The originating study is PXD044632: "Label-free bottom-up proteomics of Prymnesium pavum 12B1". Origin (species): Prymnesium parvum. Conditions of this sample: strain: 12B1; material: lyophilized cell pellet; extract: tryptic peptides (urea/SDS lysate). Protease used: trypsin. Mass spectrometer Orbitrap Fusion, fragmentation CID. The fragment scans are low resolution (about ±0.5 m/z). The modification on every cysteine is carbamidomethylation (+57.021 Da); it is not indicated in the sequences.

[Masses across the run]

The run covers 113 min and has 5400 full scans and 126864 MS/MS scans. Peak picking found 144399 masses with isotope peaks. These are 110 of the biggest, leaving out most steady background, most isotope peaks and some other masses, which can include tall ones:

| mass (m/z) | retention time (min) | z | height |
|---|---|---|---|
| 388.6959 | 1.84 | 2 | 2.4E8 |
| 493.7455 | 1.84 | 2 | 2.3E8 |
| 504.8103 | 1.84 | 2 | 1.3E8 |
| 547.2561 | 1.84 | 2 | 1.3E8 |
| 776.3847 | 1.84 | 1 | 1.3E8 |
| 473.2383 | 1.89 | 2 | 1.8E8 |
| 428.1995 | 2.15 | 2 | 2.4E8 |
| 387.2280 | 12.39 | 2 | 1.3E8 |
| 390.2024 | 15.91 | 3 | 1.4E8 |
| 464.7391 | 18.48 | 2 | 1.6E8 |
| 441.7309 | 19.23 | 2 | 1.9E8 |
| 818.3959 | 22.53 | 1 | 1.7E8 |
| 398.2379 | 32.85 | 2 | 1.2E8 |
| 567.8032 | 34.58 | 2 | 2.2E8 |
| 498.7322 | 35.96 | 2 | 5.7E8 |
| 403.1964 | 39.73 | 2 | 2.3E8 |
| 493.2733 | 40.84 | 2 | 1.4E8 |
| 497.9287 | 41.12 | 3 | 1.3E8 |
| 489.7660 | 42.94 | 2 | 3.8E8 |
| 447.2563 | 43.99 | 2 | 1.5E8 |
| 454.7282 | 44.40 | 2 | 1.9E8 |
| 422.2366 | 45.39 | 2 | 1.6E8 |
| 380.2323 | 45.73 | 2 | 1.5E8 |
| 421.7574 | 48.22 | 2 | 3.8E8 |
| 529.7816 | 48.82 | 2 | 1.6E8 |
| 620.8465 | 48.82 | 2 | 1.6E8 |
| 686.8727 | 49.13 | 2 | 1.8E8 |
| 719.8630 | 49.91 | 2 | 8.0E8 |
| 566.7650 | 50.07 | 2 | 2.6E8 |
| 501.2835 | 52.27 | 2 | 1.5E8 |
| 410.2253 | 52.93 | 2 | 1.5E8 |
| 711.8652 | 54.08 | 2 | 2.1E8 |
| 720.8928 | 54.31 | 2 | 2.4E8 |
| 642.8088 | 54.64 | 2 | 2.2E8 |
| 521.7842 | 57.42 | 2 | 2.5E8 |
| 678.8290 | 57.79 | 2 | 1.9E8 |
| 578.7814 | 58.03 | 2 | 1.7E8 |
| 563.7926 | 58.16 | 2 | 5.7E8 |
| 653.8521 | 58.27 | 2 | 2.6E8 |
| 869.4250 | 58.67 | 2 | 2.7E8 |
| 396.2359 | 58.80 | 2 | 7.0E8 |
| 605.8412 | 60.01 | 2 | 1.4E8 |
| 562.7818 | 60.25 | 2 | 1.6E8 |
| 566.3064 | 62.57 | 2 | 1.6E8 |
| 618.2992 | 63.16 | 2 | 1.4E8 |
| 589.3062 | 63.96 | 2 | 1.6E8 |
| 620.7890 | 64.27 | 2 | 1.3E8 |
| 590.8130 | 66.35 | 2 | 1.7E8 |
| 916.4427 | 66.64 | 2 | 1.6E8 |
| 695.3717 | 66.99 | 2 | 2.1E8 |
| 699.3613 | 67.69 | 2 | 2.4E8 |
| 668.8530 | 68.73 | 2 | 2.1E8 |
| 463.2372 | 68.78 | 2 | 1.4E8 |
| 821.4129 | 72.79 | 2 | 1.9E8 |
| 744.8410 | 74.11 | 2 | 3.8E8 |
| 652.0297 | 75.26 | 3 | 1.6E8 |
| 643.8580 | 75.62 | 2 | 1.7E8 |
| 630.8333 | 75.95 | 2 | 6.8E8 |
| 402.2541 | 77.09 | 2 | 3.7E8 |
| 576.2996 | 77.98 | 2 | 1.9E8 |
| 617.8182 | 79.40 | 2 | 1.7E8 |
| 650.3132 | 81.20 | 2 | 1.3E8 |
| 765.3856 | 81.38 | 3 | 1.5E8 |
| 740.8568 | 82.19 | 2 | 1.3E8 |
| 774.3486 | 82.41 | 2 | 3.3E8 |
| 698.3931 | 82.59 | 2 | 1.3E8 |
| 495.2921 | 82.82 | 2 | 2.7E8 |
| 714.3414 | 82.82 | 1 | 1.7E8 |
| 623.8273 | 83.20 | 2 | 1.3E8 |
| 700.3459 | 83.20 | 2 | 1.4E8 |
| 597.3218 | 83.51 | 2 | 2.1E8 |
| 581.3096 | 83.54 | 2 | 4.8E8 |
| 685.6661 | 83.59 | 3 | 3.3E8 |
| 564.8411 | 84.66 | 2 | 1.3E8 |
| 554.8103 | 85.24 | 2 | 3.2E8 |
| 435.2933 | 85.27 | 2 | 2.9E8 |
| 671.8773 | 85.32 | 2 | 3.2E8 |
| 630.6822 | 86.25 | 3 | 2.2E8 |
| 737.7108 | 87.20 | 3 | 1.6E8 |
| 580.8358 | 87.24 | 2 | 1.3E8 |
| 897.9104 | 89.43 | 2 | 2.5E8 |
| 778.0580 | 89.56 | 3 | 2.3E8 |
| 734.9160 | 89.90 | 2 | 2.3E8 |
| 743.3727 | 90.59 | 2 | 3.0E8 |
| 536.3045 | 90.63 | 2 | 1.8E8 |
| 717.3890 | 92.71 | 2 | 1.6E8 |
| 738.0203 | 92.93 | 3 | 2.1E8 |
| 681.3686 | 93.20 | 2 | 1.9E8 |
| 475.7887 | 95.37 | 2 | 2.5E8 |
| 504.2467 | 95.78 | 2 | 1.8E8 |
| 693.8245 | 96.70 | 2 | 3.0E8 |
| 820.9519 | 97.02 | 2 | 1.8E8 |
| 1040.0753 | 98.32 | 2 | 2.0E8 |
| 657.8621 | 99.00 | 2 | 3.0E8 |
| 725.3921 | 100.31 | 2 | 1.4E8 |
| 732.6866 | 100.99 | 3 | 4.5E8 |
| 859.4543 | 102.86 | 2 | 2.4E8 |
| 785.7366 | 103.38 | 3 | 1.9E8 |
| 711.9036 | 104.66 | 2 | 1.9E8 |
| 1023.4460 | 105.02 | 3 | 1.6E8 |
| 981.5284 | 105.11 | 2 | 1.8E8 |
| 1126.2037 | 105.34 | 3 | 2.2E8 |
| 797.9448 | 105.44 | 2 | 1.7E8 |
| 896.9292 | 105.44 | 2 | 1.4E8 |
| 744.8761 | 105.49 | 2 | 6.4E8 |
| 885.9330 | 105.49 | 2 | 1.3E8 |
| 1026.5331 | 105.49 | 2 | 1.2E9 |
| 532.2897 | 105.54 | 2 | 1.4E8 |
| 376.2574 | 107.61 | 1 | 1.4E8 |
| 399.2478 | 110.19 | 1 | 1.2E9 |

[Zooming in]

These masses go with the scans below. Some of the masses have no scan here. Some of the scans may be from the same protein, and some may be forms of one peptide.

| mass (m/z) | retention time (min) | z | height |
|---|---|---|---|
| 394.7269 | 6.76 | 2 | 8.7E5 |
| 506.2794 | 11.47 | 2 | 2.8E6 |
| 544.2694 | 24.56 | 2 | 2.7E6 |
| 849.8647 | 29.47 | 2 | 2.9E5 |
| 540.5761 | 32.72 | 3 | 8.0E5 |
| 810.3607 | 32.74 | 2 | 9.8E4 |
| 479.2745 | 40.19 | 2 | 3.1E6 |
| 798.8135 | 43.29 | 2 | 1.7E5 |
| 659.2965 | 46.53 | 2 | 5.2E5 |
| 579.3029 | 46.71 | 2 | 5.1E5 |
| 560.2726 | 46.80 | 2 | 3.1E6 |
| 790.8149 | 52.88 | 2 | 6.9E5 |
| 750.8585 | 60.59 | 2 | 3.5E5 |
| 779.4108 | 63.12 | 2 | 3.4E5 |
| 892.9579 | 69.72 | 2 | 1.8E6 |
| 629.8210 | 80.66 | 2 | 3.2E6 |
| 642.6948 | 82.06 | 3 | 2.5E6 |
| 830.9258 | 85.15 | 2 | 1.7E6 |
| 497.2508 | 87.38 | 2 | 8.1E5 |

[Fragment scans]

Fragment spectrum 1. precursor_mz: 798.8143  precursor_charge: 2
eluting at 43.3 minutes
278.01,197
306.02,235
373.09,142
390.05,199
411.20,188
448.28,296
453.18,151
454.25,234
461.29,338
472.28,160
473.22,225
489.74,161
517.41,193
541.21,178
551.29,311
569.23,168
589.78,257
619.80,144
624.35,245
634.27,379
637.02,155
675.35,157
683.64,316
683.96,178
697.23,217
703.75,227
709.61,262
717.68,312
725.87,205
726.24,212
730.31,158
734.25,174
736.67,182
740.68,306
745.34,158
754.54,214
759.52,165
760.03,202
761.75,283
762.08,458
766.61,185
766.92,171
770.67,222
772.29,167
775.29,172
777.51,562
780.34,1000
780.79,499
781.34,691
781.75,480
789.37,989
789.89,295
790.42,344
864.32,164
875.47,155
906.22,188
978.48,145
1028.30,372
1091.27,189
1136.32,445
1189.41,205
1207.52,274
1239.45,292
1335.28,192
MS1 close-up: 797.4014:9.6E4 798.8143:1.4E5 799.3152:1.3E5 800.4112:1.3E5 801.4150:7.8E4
Annotated peaks:
* 306.02 = y2+
* 448.28 = y4+
* 777.51 = y7+
* 906.22 = y8+
* 1136.32 = y10+
* 1207.52 = y11+
* 390.05 = b3+
* 461.29 = b4+
* 373.09 = b3-NH3+
* 789.37 = prec-H2O++
Interpretation: NM[Oxidation]QADDEAEEAAMR
Posterior probability: 98%
Source protein: Uncharacterized protein (AB1Y20_013909, A0AB34IEI7)

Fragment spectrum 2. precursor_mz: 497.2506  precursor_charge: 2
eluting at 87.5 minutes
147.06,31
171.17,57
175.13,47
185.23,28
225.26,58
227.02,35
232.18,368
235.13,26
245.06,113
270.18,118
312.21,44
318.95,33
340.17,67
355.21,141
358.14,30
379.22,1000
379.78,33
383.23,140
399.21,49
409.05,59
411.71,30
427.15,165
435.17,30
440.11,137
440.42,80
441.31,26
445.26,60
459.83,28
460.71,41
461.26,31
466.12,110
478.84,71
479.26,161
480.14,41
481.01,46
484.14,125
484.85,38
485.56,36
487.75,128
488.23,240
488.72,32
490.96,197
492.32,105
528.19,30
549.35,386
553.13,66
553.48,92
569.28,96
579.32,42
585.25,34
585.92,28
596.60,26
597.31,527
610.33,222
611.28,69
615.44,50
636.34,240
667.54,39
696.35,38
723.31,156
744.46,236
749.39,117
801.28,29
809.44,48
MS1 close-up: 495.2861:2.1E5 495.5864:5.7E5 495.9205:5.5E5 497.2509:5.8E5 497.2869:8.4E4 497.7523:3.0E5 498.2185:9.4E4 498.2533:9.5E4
Annotated peaks:
* 175.13 = y1+
* 232.18 = y2+
* 379.22 = y3+
* 492.32 = y4+
* 549.35 = y5+
* 636.34 = y6+
* 749.39 = y7+
* 245.06 = b2+
* 358.14 = b3+
* 445.26 = b4+
* 615.44 = b6+
* 227.02 = b2-H2O+
* 340.17 = b3-H2O+
* 427.15 = b4-H2O+
* 484.14 = b5-H2O+
* 597.31 = b6-H2O+
* 744.46 = b7-H2O+
* 488.23 = prec-H2O++
Interpretation: EDLSGLFGR
Posterior probability: 99%
Source protein: Uncharacterized protein (AB1Y20_017229, A0AB34I8D4)

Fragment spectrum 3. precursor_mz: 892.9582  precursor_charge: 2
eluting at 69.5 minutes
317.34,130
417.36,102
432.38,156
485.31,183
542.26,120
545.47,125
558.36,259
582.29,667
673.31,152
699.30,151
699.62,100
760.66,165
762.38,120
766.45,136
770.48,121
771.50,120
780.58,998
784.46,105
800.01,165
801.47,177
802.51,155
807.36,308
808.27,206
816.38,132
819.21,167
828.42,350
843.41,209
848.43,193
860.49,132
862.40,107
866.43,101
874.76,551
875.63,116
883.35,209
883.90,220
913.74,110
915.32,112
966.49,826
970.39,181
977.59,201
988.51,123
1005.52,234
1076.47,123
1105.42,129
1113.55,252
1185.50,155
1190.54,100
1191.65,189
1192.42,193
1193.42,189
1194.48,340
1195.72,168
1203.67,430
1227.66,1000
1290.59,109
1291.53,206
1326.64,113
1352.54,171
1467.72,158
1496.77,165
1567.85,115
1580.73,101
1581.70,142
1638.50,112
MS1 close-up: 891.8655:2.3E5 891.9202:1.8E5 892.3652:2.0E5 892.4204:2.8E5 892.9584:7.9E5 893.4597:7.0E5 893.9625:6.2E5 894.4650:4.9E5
Annotated peaks:
* 485.31 = y5+
* 582.29 = y6+
* 780.58 = y8+
* 966.49 = y10+
* 1113.55 = y11+
* 1227.66 = y13+
* 1326.64 = y14+
* 800.01 = y17++
* 843.41 = y18++
* 558.36 = b6+
* 1005.52 = b11+
* 1203.67 = b13+
* 1496.77 = b16+
* 1567.85 = b17+
* 762.38 = y8-H2O+
* 801.47 = b9-H2O+
* 988.51 = b11-NH3+
* 1185.50 = b13-H2O+
* 317.34 = a4+
* 883.90 = prec-H2O++
Interpretation: VSTGNVGGFGEPTPPVAAK
Posterior probability: 99%
Source protein: Fibronectin type-III domain-containing protein (AB1Y20_005162, A0AB34J5E3)

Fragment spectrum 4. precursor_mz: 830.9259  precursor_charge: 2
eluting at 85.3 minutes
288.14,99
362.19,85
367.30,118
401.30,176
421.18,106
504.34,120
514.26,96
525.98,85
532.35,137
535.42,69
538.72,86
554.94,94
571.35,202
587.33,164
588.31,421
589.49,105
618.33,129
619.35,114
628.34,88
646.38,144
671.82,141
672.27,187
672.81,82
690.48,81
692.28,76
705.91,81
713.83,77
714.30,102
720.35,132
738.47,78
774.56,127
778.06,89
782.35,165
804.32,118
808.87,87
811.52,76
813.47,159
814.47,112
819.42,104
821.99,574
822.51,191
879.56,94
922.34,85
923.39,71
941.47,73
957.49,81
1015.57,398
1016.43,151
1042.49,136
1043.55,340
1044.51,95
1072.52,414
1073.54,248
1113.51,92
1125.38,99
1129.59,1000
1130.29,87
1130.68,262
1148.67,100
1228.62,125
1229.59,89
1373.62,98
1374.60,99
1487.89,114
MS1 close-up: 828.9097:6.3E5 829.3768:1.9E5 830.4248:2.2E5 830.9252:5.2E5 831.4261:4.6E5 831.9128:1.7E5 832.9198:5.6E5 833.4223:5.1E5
Annotated peaks:
* 288.14 = y2+
* 690.48 = y6+
* 819.42 = y7+
* 1015.57 = y9+
* 1072.52 = y10+
* 1129.59 = y11+
* 1228.62 = y12+
* 774.56 = y15++
* 362.19 = b3+
* 532.35 = b5+
* 646.38 = b7+
* 1373.62 = b14+
* 514.26 = b5-H2O+
* 628.34 = b7-H2O+
* 504.34 = a5+
* 618.33 = a7+
* 571.35 = b6-H2O+ or y5-H2O+
* 821.99 = prec-H2O++
* 1016.43 = y9+ iso1
* 1073.54 = y10+ iso1
* 1229.59 = y12+ iso1
* 1374.60 = b14+ iso1
Interpretation: LFTAVGGPVETDADLR
Posterior probability: 99%
Source protein: Procollagen-proline 4-dioxygenase (AB1Y20_004276, A0AB34J8P0)

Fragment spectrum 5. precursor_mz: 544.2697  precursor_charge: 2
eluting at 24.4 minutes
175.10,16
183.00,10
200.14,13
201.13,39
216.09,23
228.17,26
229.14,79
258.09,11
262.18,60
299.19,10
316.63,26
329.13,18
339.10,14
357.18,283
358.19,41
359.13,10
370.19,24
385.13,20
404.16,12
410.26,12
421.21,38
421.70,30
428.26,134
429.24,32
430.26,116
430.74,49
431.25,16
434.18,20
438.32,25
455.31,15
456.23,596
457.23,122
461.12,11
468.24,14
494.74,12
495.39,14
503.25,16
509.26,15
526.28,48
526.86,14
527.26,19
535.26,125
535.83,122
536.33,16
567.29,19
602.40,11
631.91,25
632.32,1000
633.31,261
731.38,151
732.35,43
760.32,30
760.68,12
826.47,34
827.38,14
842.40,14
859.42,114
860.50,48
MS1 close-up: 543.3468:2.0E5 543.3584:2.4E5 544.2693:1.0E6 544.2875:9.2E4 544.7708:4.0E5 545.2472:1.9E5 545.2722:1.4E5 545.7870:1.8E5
Annotated peaks:
* 262.18 = y2+
* 434.18 = y4+
* 632.32 = y6+
* 316.63 = y6++
* 731.38 = y7+
* 859.42 = y8+
* 430.26 = y8++
* 229.14 = b2+
* 357.18 = b3+
* 456.23 = b4+
* 826.47 = b8+
* 421.21 = y8-H2O++
* 438.32 = b4-H2O+
* 201.13 = a2+
* 428.26 = a4+
* 358.19 = b3+ iso1
* 457.23 = b4+ iso1
* 633.31 = y6+ iso1
* 732.35 = y7+ iso1
* 827.38 = b8+ iso1
* 860.50 = y8+ iso1
Interpretation: VEQVPTGDSR
Posterior probability: 99%
Source protein: Fibronectin type-III domain-containing protein (AB1Y20_005162, A0AB34J5E3)

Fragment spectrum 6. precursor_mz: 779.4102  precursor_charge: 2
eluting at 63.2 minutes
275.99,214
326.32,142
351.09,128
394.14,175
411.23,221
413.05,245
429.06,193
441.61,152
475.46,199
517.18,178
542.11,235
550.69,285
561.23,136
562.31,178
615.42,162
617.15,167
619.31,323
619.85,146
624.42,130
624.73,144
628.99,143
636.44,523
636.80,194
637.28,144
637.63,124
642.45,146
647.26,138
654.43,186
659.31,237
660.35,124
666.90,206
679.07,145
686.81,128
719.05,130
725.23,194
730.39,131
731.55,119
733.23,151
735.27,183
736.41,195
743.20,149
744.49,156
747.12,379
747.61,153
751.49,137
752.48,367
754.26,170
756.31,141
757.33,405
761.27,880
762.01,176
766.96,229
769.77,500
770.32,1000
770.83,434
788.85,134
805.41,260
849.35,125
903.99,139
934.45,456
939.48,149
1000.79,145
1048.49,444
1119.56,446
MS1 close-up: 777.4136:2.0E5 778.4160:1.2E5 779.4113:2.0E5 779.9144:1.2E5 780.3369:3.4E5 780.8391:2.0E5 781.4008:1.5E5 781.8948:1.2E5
Annotated peaks:
* 562.31 = y5+
* 619.31 = y6+
* 805.41 = y8+
* 934.45 = y9+
* 1048.49 = y10+
* 1119.56 = y11+
* 326.32 = b3+
* 624.42 = b6+
* 939.48 = b9+
* 736.41 = b7-NH3+
* 770.32 = prec-H2O++
Interpretation: VLLLANEGEGSTQAR
Posterior probability: 99%
Source protein: HECT-type E3 ubiquitin transferase (AB1Y20_023120, A0AB34JFU0)

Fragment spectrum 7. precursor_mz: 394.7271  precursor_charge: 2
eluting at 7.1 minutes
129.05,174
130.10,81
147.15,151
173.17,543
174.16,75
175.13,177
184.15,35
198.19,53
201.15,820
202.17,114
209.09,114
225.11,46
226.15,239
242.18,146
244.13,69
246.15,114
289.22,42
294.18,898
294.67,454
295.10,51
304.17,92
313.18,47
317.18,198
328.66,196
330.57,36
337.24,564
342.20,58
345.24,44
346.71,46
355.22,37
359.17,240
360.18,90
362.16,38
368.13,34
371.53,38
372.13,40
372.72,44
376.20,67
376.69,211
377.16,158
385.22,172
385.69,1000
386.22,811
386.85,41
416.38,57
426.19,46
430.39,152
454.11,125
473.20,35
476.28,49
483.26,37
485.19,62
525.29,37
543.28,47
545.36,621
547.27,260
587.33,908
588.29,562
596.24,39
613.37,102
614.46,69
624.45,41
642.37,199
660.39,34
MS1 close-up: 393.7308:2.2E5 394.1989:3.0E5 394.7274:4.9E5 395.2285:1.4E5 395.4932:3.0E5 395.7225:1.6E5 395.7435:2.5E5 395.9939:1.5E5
Annotated peaks:
* 147.15 = y1+
* 246.15 = y2+
* 430.39 = y4+
* 545.36 = y5+
* 337.24 = y6++
* 244.13 = b2+
* 359.17 = b3+
* 543.28 = b5+
* 642.37 = b6+
* 129.05 = y1-H2O+
* 226.15 = b2-H2O+
* 525.29 = b5-H2O+
* 624.45 = b6-H2O+
* 385.69 = prec-H2O++
Interpretation: DKDALVK
Posterior probability: 98%
Source protein: Fibronectin type-III domain-containing protein (AB1Y20_005162, A0AB34J5E3)

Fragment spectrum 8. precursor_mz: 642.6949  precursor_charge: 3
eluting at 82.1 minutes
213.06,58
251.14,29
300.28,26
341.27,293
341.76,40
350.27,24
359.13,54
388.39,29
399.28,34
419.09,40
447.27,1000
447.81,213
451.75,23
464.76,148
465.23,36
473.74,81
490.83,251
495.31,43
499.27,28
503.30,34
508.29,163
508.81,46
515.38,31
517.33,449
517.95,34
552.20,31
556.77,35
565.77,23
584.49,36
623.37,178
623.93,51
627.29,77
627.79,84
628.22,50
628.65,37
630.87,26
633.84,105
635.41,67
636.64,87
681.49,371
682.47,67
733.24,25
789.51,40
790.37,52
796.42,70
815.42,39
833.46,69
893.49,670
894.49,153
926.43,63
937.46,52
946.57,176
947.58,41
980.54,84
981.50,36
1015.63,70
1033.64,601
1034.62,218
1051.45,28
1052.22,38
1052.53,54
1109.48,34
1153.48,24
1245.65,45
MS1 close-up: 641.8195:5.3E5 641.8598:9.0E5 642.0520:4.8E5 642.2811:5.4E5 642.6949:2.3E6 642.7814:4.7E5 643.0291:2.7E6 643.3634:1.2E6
Annotated peaks:
* 388.39 = y3+
* 584.49 = y5+
* 681.49 = y6+
* 341.27 = y6++
* 796.42 = y7+
* 893.49 = y8+
* 447.27 = y8++
* 980.54 = y9+
* 490.83 = y9++
* 251.14 = b2+
* 350.27 = b3+
* 635.41 = b6+
* 833.46 = b8+
* 946.57 = b9+
* 473.74 = b9++
* 1033.64 = b10+
* 517.33 = b10++
* 565.77 = b11++
* 1245.65 = b12+
* 623.37 = b12++
* 464.76 = b9-H2O++
* 1015.63 = b10-H2O+
* 508.29 = b10-H2O++
* 636.64 = prec-H2O+++
* 682.47 = y6+ iso1
* 894.49 = y8+ iso1
* 947.58 = b9+ iso1
* 981.50 = y9+ iso1
* 1034.62 = b10+ iso1
Interpretation: LHVLTAPTLSPDPPVNVR
Posterior probability: 99%
Source protein: Fibronectin type-III domain-containing protein (AB1Y20_005162, A0AB34J5E3)

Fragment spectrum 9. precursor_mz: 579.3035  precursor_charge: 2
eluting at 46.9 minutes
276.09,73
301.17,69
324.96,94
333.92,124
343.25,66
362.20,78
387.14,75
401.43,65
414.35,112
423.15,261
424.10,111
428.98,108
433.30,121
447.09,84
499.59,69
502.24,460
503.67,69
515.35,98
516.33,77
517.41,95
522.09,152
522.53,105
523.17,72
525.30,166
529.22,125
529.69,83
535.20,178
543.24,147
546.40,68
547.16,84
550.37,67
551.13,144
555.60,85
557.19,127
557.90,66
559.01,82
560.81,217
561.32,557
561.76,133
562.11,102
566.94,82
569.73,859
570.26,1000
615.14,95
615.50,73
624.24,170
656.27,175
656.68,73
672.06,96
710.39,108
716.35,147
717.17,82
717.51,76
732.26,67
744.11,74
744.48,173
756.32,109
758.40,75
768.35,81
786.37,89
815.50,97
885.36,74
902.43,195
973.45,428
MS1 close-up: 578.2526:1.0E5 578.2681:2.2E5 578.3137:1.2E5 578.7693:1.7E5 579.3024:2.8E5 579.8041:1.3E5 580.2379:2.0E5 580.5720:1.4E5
Annotated peaks:
* 276.09 = y2+
* 502.24 = y4+
* 744.48 = y6+
* 815.50 = y7+
* 902.43 = y8+
* 973.45 = y9+
* 343.25 = b4+
* 414.35 = b5+
* 543.24 = b6+
* 656.27 = b7+
* 387.14 = y3-H2O+
* 885.36 = y8-NH3+
* 525.30 = b6-H2O+
* 570.26 = prec-H2O++
Interpretation: IAASAELPEEK
Posterior probability: 99%
Source protein: Uncharacterized protein (AB1Y20_001595, A0AB34KCH0)

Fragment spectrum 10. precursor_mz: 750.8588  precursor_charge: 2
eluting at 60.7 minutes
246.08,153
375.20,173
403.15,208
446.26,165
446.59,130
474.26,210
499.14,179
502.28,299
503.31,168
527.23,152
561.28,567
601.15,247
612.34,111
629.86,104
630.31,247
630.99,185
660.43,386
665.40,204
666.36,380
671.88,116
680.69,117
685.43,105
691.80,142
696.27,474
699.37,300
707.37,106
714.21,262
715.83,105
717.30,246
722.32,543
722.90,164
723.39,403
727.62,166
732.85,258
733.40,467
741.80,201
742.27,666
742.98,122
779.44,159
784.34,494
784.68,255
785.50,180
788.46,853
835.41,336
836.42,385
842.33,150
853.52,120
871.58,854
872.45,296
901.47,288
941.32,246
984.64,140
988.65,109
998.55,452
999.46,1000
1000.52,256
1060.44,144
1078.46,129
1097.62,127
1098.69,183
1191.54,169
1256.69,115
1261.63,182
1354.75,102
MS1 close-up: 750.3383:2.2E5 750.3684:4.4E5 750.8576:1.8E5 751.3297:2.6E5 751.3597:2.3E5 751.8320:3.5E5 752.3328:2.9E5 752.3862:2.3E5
Annotated peaks:
* 246.08 = y2+
* 375.20 = y3+
* 446.26 = y4+
* 784.34 = y7+
* 871.58 = y8+
* 984.64 = y9+
* 630.31 = b5+
* 717.30 = b6+
* 853.52 = y8-H2O+
* 1354.75 = y12-NH3+
* 499.14 = b4-H2O+
* 612.34 = b5-H2O+
* 699.37 = b6-H2O+
* 742.27 = prec-H2O++
* 872.45 = y8+ iso1
Interpretation: EEEELSPIQAEAR
Posterior probability: 99%
Source protein: Uncharacterized protein (AB1Y20_013909, A0AB34IEI7)

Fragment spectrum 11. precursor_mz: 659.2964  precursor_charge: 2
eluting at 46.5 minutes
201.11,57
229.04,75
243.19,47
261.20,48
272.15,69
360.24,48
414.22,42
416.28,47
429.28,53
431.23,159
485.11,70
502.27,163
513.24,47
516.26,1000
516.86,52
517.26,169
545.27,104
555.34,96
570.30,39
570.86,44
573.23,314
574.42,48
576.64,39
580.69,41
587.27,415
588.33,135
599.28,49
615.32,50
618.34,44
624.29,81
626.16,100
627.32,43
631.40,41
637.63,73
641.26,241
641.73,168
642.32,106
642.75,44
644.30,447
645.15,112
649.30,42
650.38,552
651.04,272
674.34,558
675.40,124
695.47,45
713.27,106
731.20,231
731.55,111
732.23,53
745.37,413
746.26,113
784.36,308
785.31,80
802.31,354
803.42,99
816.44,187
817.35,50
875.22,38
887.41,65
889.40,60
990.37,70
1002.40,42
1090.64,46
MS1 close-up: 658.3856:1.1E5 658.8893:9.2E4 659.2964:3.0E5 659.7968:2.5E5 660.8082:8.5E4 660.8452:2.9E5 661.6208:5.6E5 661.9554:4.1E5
Annotated peaks:
* 516.26 = y4+
* 587.27 = y5+
* 674.34 = y6+
* 745.37 = y7+
* 816.44 = y8+
* 887.41 = y9+
* 1002.40 = y10+
* 229.04 = b2+
* 431.23 = b4+
* 502.27 = b5+
* 573.23 = b6+
* 644.30 = b7+
* 731.20 = b8+
* 802.31 = b9+
* 272.15 = y2-H2O+
* 570.30 = y5-NH3+
* 555.34 = b6-H2O+
* 713.27 = b8-H2O+
* 784.36 = b9-H2O+
* 201.11 = a2+
* 545.27 = y11++ or a6+
* 650.38 = prec-H2O++
* 574.42 = b6+ iso1
* 588.33 = y5+ iso1
* 645.15 = b7+ iso1
* 675.40 = y6+ iso1
* 746.26 = y7+ iso1
* 785.31 = b9-H2O+ iso1
* 803.42 = b9+ iso1
* 817.35 = y8+ iso1
Interpretation: DLSDAAASAPEDR
Posterior probability: 99%
Source protein: Uncharacterized protein (AB1Y20_017229, A0AB34I8D4)

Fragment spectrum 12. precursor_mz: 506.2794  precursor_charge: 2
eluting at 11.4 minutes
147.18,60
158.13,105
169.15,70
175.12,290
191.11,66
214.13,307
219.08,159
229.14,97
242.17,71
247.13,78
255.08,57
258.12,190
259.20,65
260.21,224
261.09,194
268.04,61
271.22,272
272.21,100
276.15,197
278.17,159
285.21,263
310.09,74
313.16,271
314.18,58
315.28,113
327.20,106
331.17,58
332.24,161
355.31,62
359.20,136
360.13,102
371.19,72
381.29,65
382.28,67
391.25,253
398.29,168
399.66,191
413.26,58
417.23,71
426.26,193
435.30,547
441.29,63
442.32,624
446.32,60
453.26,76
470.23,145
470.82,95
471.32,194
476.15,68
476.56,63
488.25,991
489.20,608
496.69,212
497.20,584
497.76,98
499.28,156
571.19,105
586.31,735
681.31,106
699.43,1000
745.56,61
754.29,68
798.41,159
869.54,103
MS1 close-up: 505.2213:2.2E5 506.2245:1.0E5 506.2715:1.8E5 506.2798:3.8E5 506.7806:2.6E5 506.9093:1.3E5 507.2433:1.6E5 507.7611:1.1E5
Annotated peaks:
* 147.18 = y1+
* 398.29 = y4+
* 499.28 = y5+
* 586.31 = y6+
* 699.43 = y7+
* 798.41 = y8+
* 399.66 = y8++
* 869.54 = y9+
* 435.30 = y9++
* 470.82 = y10++
* 214.13 = b3+
* 313.16 = b4+
* 426.26 = b5+
* 285.21 = a4+
* 497.20 = prec-H2O++
Interpretation: AAAVLSTHGGK
Posterior probability: 99%
Source protein: Alcohol dehydrogenase 4 (AB1Y20_022917, A0AB34JDT8)

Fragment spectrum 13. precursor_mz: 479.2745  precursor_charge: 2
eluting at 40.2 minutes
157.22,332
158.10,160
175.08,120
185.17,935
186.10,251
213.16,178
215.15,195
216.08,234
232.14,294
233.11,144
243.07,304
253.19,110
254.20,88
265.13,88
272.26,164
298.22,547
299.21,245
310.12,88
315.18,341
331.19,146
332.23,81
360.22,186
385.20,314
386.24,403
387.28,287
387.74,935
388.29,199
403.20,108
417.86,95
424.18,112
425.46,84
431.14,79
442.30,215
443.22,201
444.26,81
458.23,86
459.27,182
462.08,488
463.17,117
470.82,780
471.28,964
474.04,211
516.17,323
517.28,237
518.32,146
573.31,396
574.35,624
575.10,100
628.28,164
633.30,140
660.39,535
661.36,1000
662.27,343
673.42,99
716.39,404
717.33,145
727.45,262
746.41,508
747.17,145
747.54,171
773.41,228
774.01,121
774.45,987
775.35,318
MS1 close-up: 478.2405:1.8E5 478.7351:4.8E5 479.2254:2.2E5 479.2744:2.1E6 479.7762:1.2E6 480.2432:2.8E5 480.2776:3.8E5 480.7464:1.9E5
Annotated peaks:
* 175.08 = y1+
* 232.14 = y2+
* 331.19 = y3+
* 459.27 = y5+
* 516.17 = y6+
* 573.31 = y7+
* 660.39 = y8+
* 773.41 = y9+
* 185.17 = b2+
* 298.22 = b3+
* 385.20 = b4+
* 442.30 = b5+
* 215.15 = y2-NH3+
* 424.18 = b5-H2O+
* 157.22 = a2+
Interpretation: AILSGGGAVGR
Posterior probability: 99%
Source protein: Alcohol dehydrogenase 4 (AB1Y20_022917, A0AB34JDT8)

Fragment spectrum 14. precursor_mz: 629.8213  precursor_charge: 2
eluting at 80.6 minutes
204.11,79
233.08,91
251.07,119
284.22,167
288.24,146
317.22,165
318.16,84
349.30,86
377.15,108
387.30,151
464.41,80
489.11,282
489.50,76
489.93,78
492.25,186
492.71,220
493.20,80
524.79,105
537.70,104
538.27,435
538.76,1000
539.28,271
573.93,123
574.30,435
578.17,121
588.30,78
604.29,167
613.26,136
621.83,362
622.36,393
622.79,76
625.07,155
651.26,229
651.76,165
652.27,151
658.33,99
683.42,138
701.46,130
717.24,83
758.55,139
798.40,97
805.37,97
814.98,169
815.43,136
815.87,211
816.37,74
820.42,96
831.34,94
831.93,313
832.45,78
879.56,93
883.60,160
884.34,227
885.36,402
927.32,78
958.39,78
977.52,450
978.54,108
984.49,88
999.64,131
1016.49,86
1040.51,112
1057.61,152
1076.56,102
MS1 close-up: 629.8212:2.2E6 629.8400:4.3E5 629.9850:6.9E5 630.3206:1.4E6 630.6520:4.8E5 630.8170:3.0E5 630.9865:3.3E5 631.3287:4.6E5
Annotated peaks: nothing assigned
Interpretation: none found

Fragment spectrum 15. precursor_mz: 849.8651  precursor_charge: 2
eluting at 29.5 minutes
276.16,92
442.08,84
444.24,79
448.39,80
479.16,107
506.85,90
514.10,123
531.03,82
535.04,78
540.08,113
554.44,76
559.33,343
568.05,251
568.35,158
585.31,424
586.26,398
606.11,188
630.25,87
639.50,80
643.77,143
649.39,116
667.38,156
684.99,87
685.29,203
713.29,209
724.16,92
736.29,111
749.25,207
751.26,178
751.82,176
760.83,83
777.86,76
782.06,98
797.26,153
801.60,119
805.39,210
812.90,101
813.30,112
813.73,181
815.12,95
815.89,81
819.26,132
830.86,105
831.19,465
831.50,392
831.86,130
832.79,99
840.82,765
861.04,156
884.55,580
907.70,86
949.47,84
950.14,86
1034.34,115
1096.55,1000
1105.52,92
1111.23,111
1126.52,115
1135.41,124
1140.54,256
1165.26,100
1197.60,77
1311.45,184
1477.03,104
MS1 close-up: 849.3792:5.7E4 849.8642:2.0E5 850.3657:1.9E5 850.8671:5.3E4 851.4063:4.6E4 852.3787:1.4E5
Annotated peaks:
* 276.16 = y2+
* 559.33 = y5+
* 884.55 = y8+
* 1096.55 = y10+
* 1197.60 = y11+
* 1311.45 = y13+
* 713.29 = y14++
* 1140.54 = b12+
* 444.24 = y4-H2O+
* 585.31 = b7-H2O+
* 797.26 = b9-H2O+
* 840.82 = prec-H2O++
Interpretation: DGTNGGTPDPNNPDATR
Posterior probability: 90%
Source protein: Fibronectin type-III domain-containing protein (AB1Y20_005162, A0AB34J5E3)

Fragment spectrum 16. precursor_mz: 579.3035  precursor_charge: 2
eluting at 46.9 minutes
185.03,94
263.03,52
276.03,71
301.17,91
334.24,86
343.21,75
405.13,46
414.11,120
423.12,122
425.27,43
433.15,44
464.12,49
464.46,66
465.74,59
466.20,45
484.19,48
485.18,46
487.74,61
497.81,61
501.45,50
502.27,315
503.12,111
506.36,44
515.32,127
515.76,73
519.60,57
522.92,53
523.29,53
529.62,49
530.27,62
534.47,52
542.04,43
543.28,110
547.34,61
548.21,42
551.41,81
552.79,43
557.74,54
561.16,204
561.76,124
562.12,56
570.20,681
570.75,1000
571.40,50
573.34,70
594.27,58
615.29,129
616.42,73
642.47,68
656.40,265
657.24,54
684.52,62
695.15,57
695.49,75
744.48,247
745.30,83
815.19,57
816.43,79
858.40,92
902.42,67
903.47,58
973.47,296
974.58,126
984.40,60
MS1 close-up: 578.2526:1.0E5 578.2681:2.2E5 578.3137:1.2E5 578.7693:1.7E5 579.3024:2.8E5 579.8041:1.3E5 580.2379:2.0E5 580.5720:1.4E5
Same precursor as scan 9 and at about the same time. The peaks in common include that scan's b5+, b6+, b7+, y2+, y4+, y6+, y8+ and y9+.
Annotated peaks:
* 276.03 = y2+
* 405.13 = y3+
* 502.27 = y4+
* 615.29 = y5+
* 744.48 = y6+
* 902.42 = y8+
* 973.47 = y9+
* 185.03 = b2+
* 343.21 = b4+
* 414.11 = b5+
* 543.28 = b6+
* 656.40 = b7+
* 484.19 = y4-H2O+
* 515.32 = a6+
* 570.75 = prec-H2O++
* 503.12 = y4+ iso1
* 657.24 = b7+ iso1
* 745.30 = y6+ iso1
* 974.58 = y9+ iso1
Interpretation: IAASAELPEEK
Posterior probability: 99%
Source protein: Uncharacterized protein (AB1Y20_001595, A0AB34KCH0)

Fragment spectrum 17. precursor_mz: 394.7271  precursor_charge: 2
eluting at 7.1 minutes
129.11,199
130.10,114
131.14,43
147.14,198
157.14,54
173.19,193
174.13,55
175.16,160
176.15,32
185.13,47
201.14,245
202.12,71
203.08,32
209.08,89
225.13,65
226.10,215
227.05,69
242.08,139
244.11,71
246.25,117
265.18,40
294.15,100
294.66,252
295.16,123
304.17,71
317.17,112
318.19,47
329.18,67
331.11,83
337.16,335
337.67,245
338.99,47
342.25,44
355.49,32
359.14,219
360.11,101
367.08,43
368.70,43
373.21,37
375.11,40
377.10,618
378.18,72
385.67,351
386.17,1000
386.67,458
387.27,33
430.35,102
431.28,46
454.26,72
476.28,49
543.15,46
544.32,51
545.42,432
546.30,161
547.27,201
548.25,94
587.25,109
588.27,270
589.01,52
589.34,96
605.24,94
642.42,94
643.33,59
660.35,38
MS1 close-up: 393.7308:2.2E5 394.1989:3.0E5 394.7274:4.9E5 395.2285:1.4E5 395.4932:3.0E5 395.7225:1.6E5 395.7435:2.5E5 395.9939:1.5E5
The same precursor as scan 7 and at about the same time. Shared peaks include that scan's b2+, b3+, b6+, y1+, y2+, y4+, y5+ and y6++.
Annotated peaks:
* 147.14 = y1+
* 246.25 = y2+
* 430.35 = y4+
* 545.42 = y5+
* 337.16 = y6++
* 244.11 = b2+
* 359.14 = b3+
* 642.42 = b6+
* 129.11 = y1-H2O+
* 226.10 = b2-H2O+
* 331.11 = a3+
* 386.17 = prec-H2O++
* 386.67 = prec-NH3++
* 546.30 = y5+ iso1
Interpretation: DKDALVK
Posterior probability: 95%
Source protein: Fibronectin type-III domain-containing protein (AB1Y20_005162, A0AB34J5E3)

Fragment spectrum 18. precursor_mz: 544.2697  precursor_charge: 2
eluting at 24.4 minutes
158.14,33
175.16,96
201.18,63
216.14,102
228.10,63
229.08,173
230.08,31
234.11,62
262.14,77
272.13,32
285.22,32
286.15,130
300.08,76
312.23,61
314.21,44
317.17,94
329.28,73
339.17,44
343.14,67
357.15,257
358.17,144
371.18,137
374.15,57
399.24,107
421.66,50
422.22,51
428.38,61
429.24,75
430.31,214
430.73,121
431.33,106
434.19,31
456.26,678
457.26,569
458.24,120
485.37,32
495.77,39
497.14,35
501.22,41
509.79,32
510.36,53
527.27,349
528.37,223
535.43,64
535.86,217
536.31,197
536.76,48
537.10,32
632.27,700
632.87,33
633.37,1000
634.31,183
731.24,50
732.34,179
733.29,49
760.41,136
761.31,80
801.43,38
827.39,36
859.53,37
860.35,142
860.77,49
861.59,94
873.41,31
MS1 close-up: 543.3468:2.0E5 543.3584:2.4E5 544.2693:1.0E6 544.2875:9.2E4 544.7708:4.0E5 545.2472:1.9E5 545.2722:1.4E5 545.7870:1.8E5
The same precursor as scan 5 and at about the same time. The peaks in common include scan 5's b2+, b3+, b4+, y2+, y4+, y6+, y8+ and y8++.
Annotated peaks:
* 175.16 = y1+
* 262.14 = y2+
* 434.19 = y4+
* 632.27 = y6+
* 859.53 = y8+
* 430.31 = y8++
* 229.08 = b2+
* 357.15 = b3+
* 456.26 = b4+
* 158.14 = y1-NH3+
* 339.17 = b3-H2O+
* 201.18 = a2+
Interpretation: VEQVPTGDSR
Posterior probability: 99%
Source protein: Fibronectin type-III domain-containing protein (AB1Y20_005162, A0AB34J5E3)

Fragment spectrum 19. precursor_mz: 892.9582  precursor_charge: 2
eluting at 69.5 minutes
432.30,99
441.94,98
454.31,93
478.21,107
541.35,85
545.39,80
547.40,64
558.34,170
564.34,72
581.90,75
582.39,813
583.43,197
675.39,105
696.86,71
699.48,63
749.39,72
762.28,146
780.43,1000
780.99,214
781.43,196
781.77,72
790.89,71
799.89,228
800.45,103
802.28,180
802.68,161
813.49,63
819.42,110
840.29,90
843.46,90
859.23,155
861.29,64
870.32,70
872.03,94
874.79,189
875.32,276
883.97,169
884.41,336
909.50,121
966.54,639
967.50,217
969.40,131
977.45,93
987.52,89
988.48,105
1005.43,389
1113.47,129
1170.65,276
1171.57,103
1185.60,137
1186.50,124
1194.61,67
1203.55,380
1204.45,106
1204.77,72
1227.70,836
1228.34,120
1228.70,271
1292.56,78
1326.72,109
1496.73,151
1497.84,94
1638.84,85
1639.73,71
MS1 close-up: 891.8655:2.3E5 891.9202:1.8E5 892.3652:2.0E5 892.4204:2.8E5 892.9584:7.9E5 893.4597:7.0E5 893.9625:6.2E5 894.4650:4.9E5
Same precursor as scan 3 and at about the same time. Recurring here: that scan's y6+, y8+, y10+, y11+, y13+, y14+, y17++ and y18++.
Annotated peaks:
* 582.39 = y6+
* 780.43 = y8+
* 909.50 = y9+
* 966.54 = y10+
* 1113.47 = y11+
* 1170.65 = y12+
* 1227.70 = y13+
* 1326.72 = y14+
* 749.39 = y16++
* 799.89 = y17++
* 843.46 = y18++
* 558.34 = b6+
* 819.42 = b9+
* 1005.43 = b11+
* 1203.55 = b13+
* 1496.73 = b16+
* 1638.84 = b18+
* 564.34 = y6-H2O+
* 790.89 = y17-H2O++
* 541.35 = b6-NH3+
* 987.52 = b11-H2O+
* 988.48 = b11-NH3+
* 1185.60 = b13-H2O+
* 977.45 = a11+
* 884.41 = prec-H2O++
* 583.43 = y6+ iso1
* 967.50 = y10+ iso1
* 1171.57 = y12+ iso1
* 1186.50 = b13-H2O+ iso1
* 1204.45 = b13+ iso1
* 1639.73 = b18+ iso1
Interpretation: VSTGNVGGFGEPTPPVAAK
Posterior probability: 99%
Source protein: Fibronectin type-III domain-containing protein (AB1Y20_005162, A0AB34J5E3)

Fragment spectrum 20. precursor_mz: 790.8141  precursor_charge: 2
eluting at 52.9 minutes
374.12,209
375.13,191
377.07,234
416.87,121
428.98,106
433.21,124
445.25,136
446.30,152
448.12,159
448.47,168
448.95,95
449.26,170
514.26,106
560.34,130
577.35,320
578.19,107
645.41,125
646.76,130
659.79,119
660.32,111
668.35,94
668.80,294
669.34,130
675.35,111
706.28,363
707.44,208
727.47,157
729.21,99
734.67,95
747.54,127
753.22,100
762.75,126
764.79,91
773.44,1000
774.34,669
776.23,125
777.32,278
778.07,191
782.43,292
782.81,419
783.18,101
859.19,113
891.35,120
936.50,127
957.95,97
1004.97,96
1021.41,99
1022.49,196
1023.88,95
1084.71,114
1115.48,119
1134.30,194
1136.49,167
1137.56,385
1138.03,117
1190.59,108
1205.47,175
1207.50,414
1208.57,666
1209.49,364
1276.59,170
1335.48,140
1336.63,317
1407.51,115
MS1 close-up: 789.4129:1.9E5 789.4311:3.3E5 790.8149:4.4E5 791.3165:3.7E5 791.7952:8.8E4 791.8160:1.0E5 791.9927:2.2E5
Against scan 1, the neutral mass is about 16.00 Da lighter. Recurring here: scan 1's y4+, y7+, y10+ and y11+. Moved by the same mass: that scan's b3+ to 374.12, b4+ to 445.25.
Annotated peaks:
* 377.07 = y3+
* 448.12 = y4+
* 577.35 = y5+
* 706.28 = y6+
* 777.32 = y7+
* 1021.41 = y9+
* 1136.49 = y10+
* 1207.50 = y11+
* 1335.48 = y12+
* 668.35 = y12++
* 374.12 = b3+
* 445.25 = b4+
* 675.35 = b6+
* 1115.48 = b10-H2O+
* 776.23 = a7+
* 578.19 = y5+ iso1
* 707.44 = y6+ iso1
Interpretation: NMQADDEAEEAAMR
Posterior probability: 99%
Source protein: Uncharacterized protein (AB1Y20_013909, A0AB34IEI7)

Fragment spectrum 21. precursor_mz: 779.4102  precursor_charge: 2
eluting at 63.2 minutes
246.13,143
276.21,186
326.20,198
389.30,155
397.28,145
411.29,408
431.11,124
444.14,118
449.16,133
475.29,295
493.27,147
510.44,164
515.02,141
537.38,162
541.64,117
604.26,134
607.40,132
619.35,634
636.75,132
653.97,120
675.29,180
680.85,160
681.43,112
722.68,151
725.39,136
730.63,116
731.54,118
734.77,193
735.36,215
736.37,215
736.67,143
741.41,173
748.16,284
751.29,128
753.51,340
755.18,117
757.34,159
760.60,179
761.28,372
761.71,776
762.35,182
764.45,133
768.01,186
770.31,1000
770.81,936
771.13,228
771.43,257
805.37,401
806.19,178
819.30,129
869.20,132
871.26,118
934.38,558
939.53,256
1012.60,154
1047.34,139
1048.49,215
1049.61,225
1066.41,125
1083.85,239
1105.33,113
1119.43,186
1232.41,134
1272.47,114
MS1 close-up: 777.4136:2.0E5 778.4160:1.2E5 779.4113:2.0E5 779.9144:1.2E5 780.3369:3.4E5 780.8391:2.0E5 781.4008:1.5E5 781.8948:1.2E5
Same precursor as scan 6 and at about the same time. The peaks in common include that scan's b3+, b9+, y6+, y8+, y9+, y10+ and y11+.
Annotated peaks:
* 246.13 = y2+
* 475.29 = y4+
* 619.35 = y6+
* 805.37 = y8+
* 934.38 = y9+
* 1048.49 = y10+
* 1119.43 = y11+
* 326.20 = b3+
* 510.44 = b5+
* 753.51 = b7+
* 939.53 = b9+
* 607.40 = b6-NH3+
* 735.36 = b7-H2O+
* 736.37 = b7-NH3+
* 411.29 = a4+
* 770.31 = prec-H2O++
* 806.19 = y8+ iso1
Interpretation: VLLLANEGEGSTQAR
Posterior probability: 99%
Source protein: HECT-type E3 ubiquitin transferase (AB1Y20_023120, A0AB34JFU0)

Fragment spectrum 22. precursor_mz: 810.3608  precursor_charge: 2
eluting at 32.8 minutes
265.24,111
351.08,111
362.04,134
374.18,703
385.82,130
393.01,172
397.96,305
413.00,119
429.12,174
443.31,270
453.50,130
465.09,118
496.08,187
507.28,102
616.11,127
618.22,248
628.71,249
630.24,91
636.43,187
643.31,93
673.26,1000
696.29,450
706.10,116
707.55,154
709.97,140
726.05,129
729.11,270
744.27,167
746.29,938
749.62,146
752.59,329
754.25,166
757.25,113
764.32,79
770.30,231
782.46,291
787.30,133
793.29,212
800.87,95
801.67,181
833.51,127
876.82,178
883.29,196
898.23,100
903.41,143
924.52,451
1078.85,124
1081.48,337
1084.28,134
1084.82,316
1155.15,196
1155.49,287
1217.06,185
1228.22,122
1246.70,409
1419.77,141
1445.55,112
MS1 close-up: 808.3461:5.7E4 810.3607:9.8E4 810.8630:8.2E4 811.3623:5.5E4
Annotated peaks:
* 374.18 = y4+
* 673.26 = y7+
* 787.30 = y8+
* 924.52 = y9+
* 1084.82 = y10+
* 1155.49 = y11+
* 628.71 = y12++
* 1419.77 = y13+
* 465.09 = b4+
* 696.29 = b6+
* 833.51 = b7+
* 1246.70 = b11+
* 1445.55 = b14+
* 770.30 = y8-NH3+
* 801.67 = prec-H2O++
Interpretation: SLYTACHNPSDGAAR
Posterior probability: 99%
Source protein: Alcohol dehydrogenase 4 (AB1Y20_022917, A0AB34JDT8)

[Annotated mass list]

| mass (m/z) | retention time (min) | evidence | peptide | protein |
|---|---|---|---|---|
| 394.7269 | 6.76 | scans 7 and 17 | DKDALVK | Fibronectin type-III domain-containing protein (A0AB34J5E3) |
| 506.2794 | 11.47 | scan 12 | AAAVLSTHGGK | Alcohol dehydrogenase 4 (A0AB34JDT8) |
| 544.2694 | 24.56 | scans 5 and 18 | VEQVPTGDSR | Fibronectin type-III domain-containing protein (A0AB34J5E3) |
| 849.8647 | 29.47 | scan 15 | DGTNGGTPDPNNPDATR | Fibronectin type-III domain-containing protein (A0AB34J5E3) |
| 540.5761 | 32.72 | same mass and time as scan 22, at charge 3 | SLYTACHNPSDGAAR | Alcohol dehydrogenase 4 (A0AB34JDT8) |
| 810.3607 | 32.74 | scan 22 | SLYTACHNPSDGAAR | Alcohol dehydrogenase 4 (A0AB34JDT8) |
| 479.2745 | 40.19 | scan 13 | AILSGGGAVGR | Alcohol dehydrogenase 4 (A0AB34JDT8) |
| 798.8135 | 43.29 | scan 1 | NM[Oxidation]QADDEAEEAAMR | Uncharacterized protein (A0AB34IEI7) |
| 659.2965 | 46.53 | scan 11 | DLSDAAASAPEDR | Uncharacterized protein (A0AB34I8D4) |
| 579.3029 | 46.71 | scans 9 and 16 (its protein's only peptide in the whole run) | IAASAELPEEK | Uncharacterized protein (A0AB34KCH0) (rests on one peptide) |
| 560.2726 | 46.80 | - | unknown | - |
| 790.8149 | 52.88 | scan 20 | NMQADDEAEEAAMR | Uncharacterized protein (A0AB34IEI7) |
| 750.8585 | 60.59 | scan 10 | EEEELSPIQAEAR | Uncharacterized protein (A0AB34IEI7) |
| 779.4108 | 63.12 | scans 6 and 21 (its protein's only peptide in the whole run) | VLLLANEGEGSTQAR | HECT-type E3 ubiquitin transferase (A0AB34JFU0) (rests on one peptide) |
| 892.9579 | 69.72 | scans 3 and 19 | VSTGNVGGFGEPTPPVAAK | Fibronectin type-III domain-containing protein (A0AB34J5E3) |
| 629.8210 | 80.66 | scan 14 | unknown | - |
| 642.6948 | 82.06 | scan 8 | LHVLTAPTLSPDPPVNVR | Fibronectin type-III domain-containing protein (A0AB34J5E3) |
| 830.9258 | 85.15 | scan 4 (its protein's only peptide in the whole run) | LFTAVGGPVETDADLR | Procollagen-proline 4-dioxygenase (A0AB34J8P0) (rests on one peptide) |
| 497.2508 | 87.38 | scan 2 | EDLSGLFGR | Uncharacterized protein (A0AB34I8D4) |

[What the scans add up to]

- Scans 1, 10 and 20: 2 peptides of Uncharacterized protein (AB1Y20_013909, A0AB34IEI7). These scans cover residues 190-202 and 596-609 of its 1354 residues.
- Scans 2 and 11: 2 peptides of Uncharacterized protein (AB1Y20_017229, A0AB34I8D4). These scans cover residues 216-228 and 250-258 of its 517 residues.
- Scans 3, 5, 7, 8, 15, 17, 18 and 19: 5 peptides of Fibronectin type-III domain-containing protein (AB1Y20_005162, A0AB34J5E3). These scans cover residues 132-148, 532-538, 602-629 and 707-725 of its 793 residues.
- Scans 12, 13 and 22: 3 peptides of Alcohol dehydrogenase 4 (AB1Y20_022917, A0AB34JDT8). These scans cover residues 9-19, 106-116 and 226-240 of its 395 residues.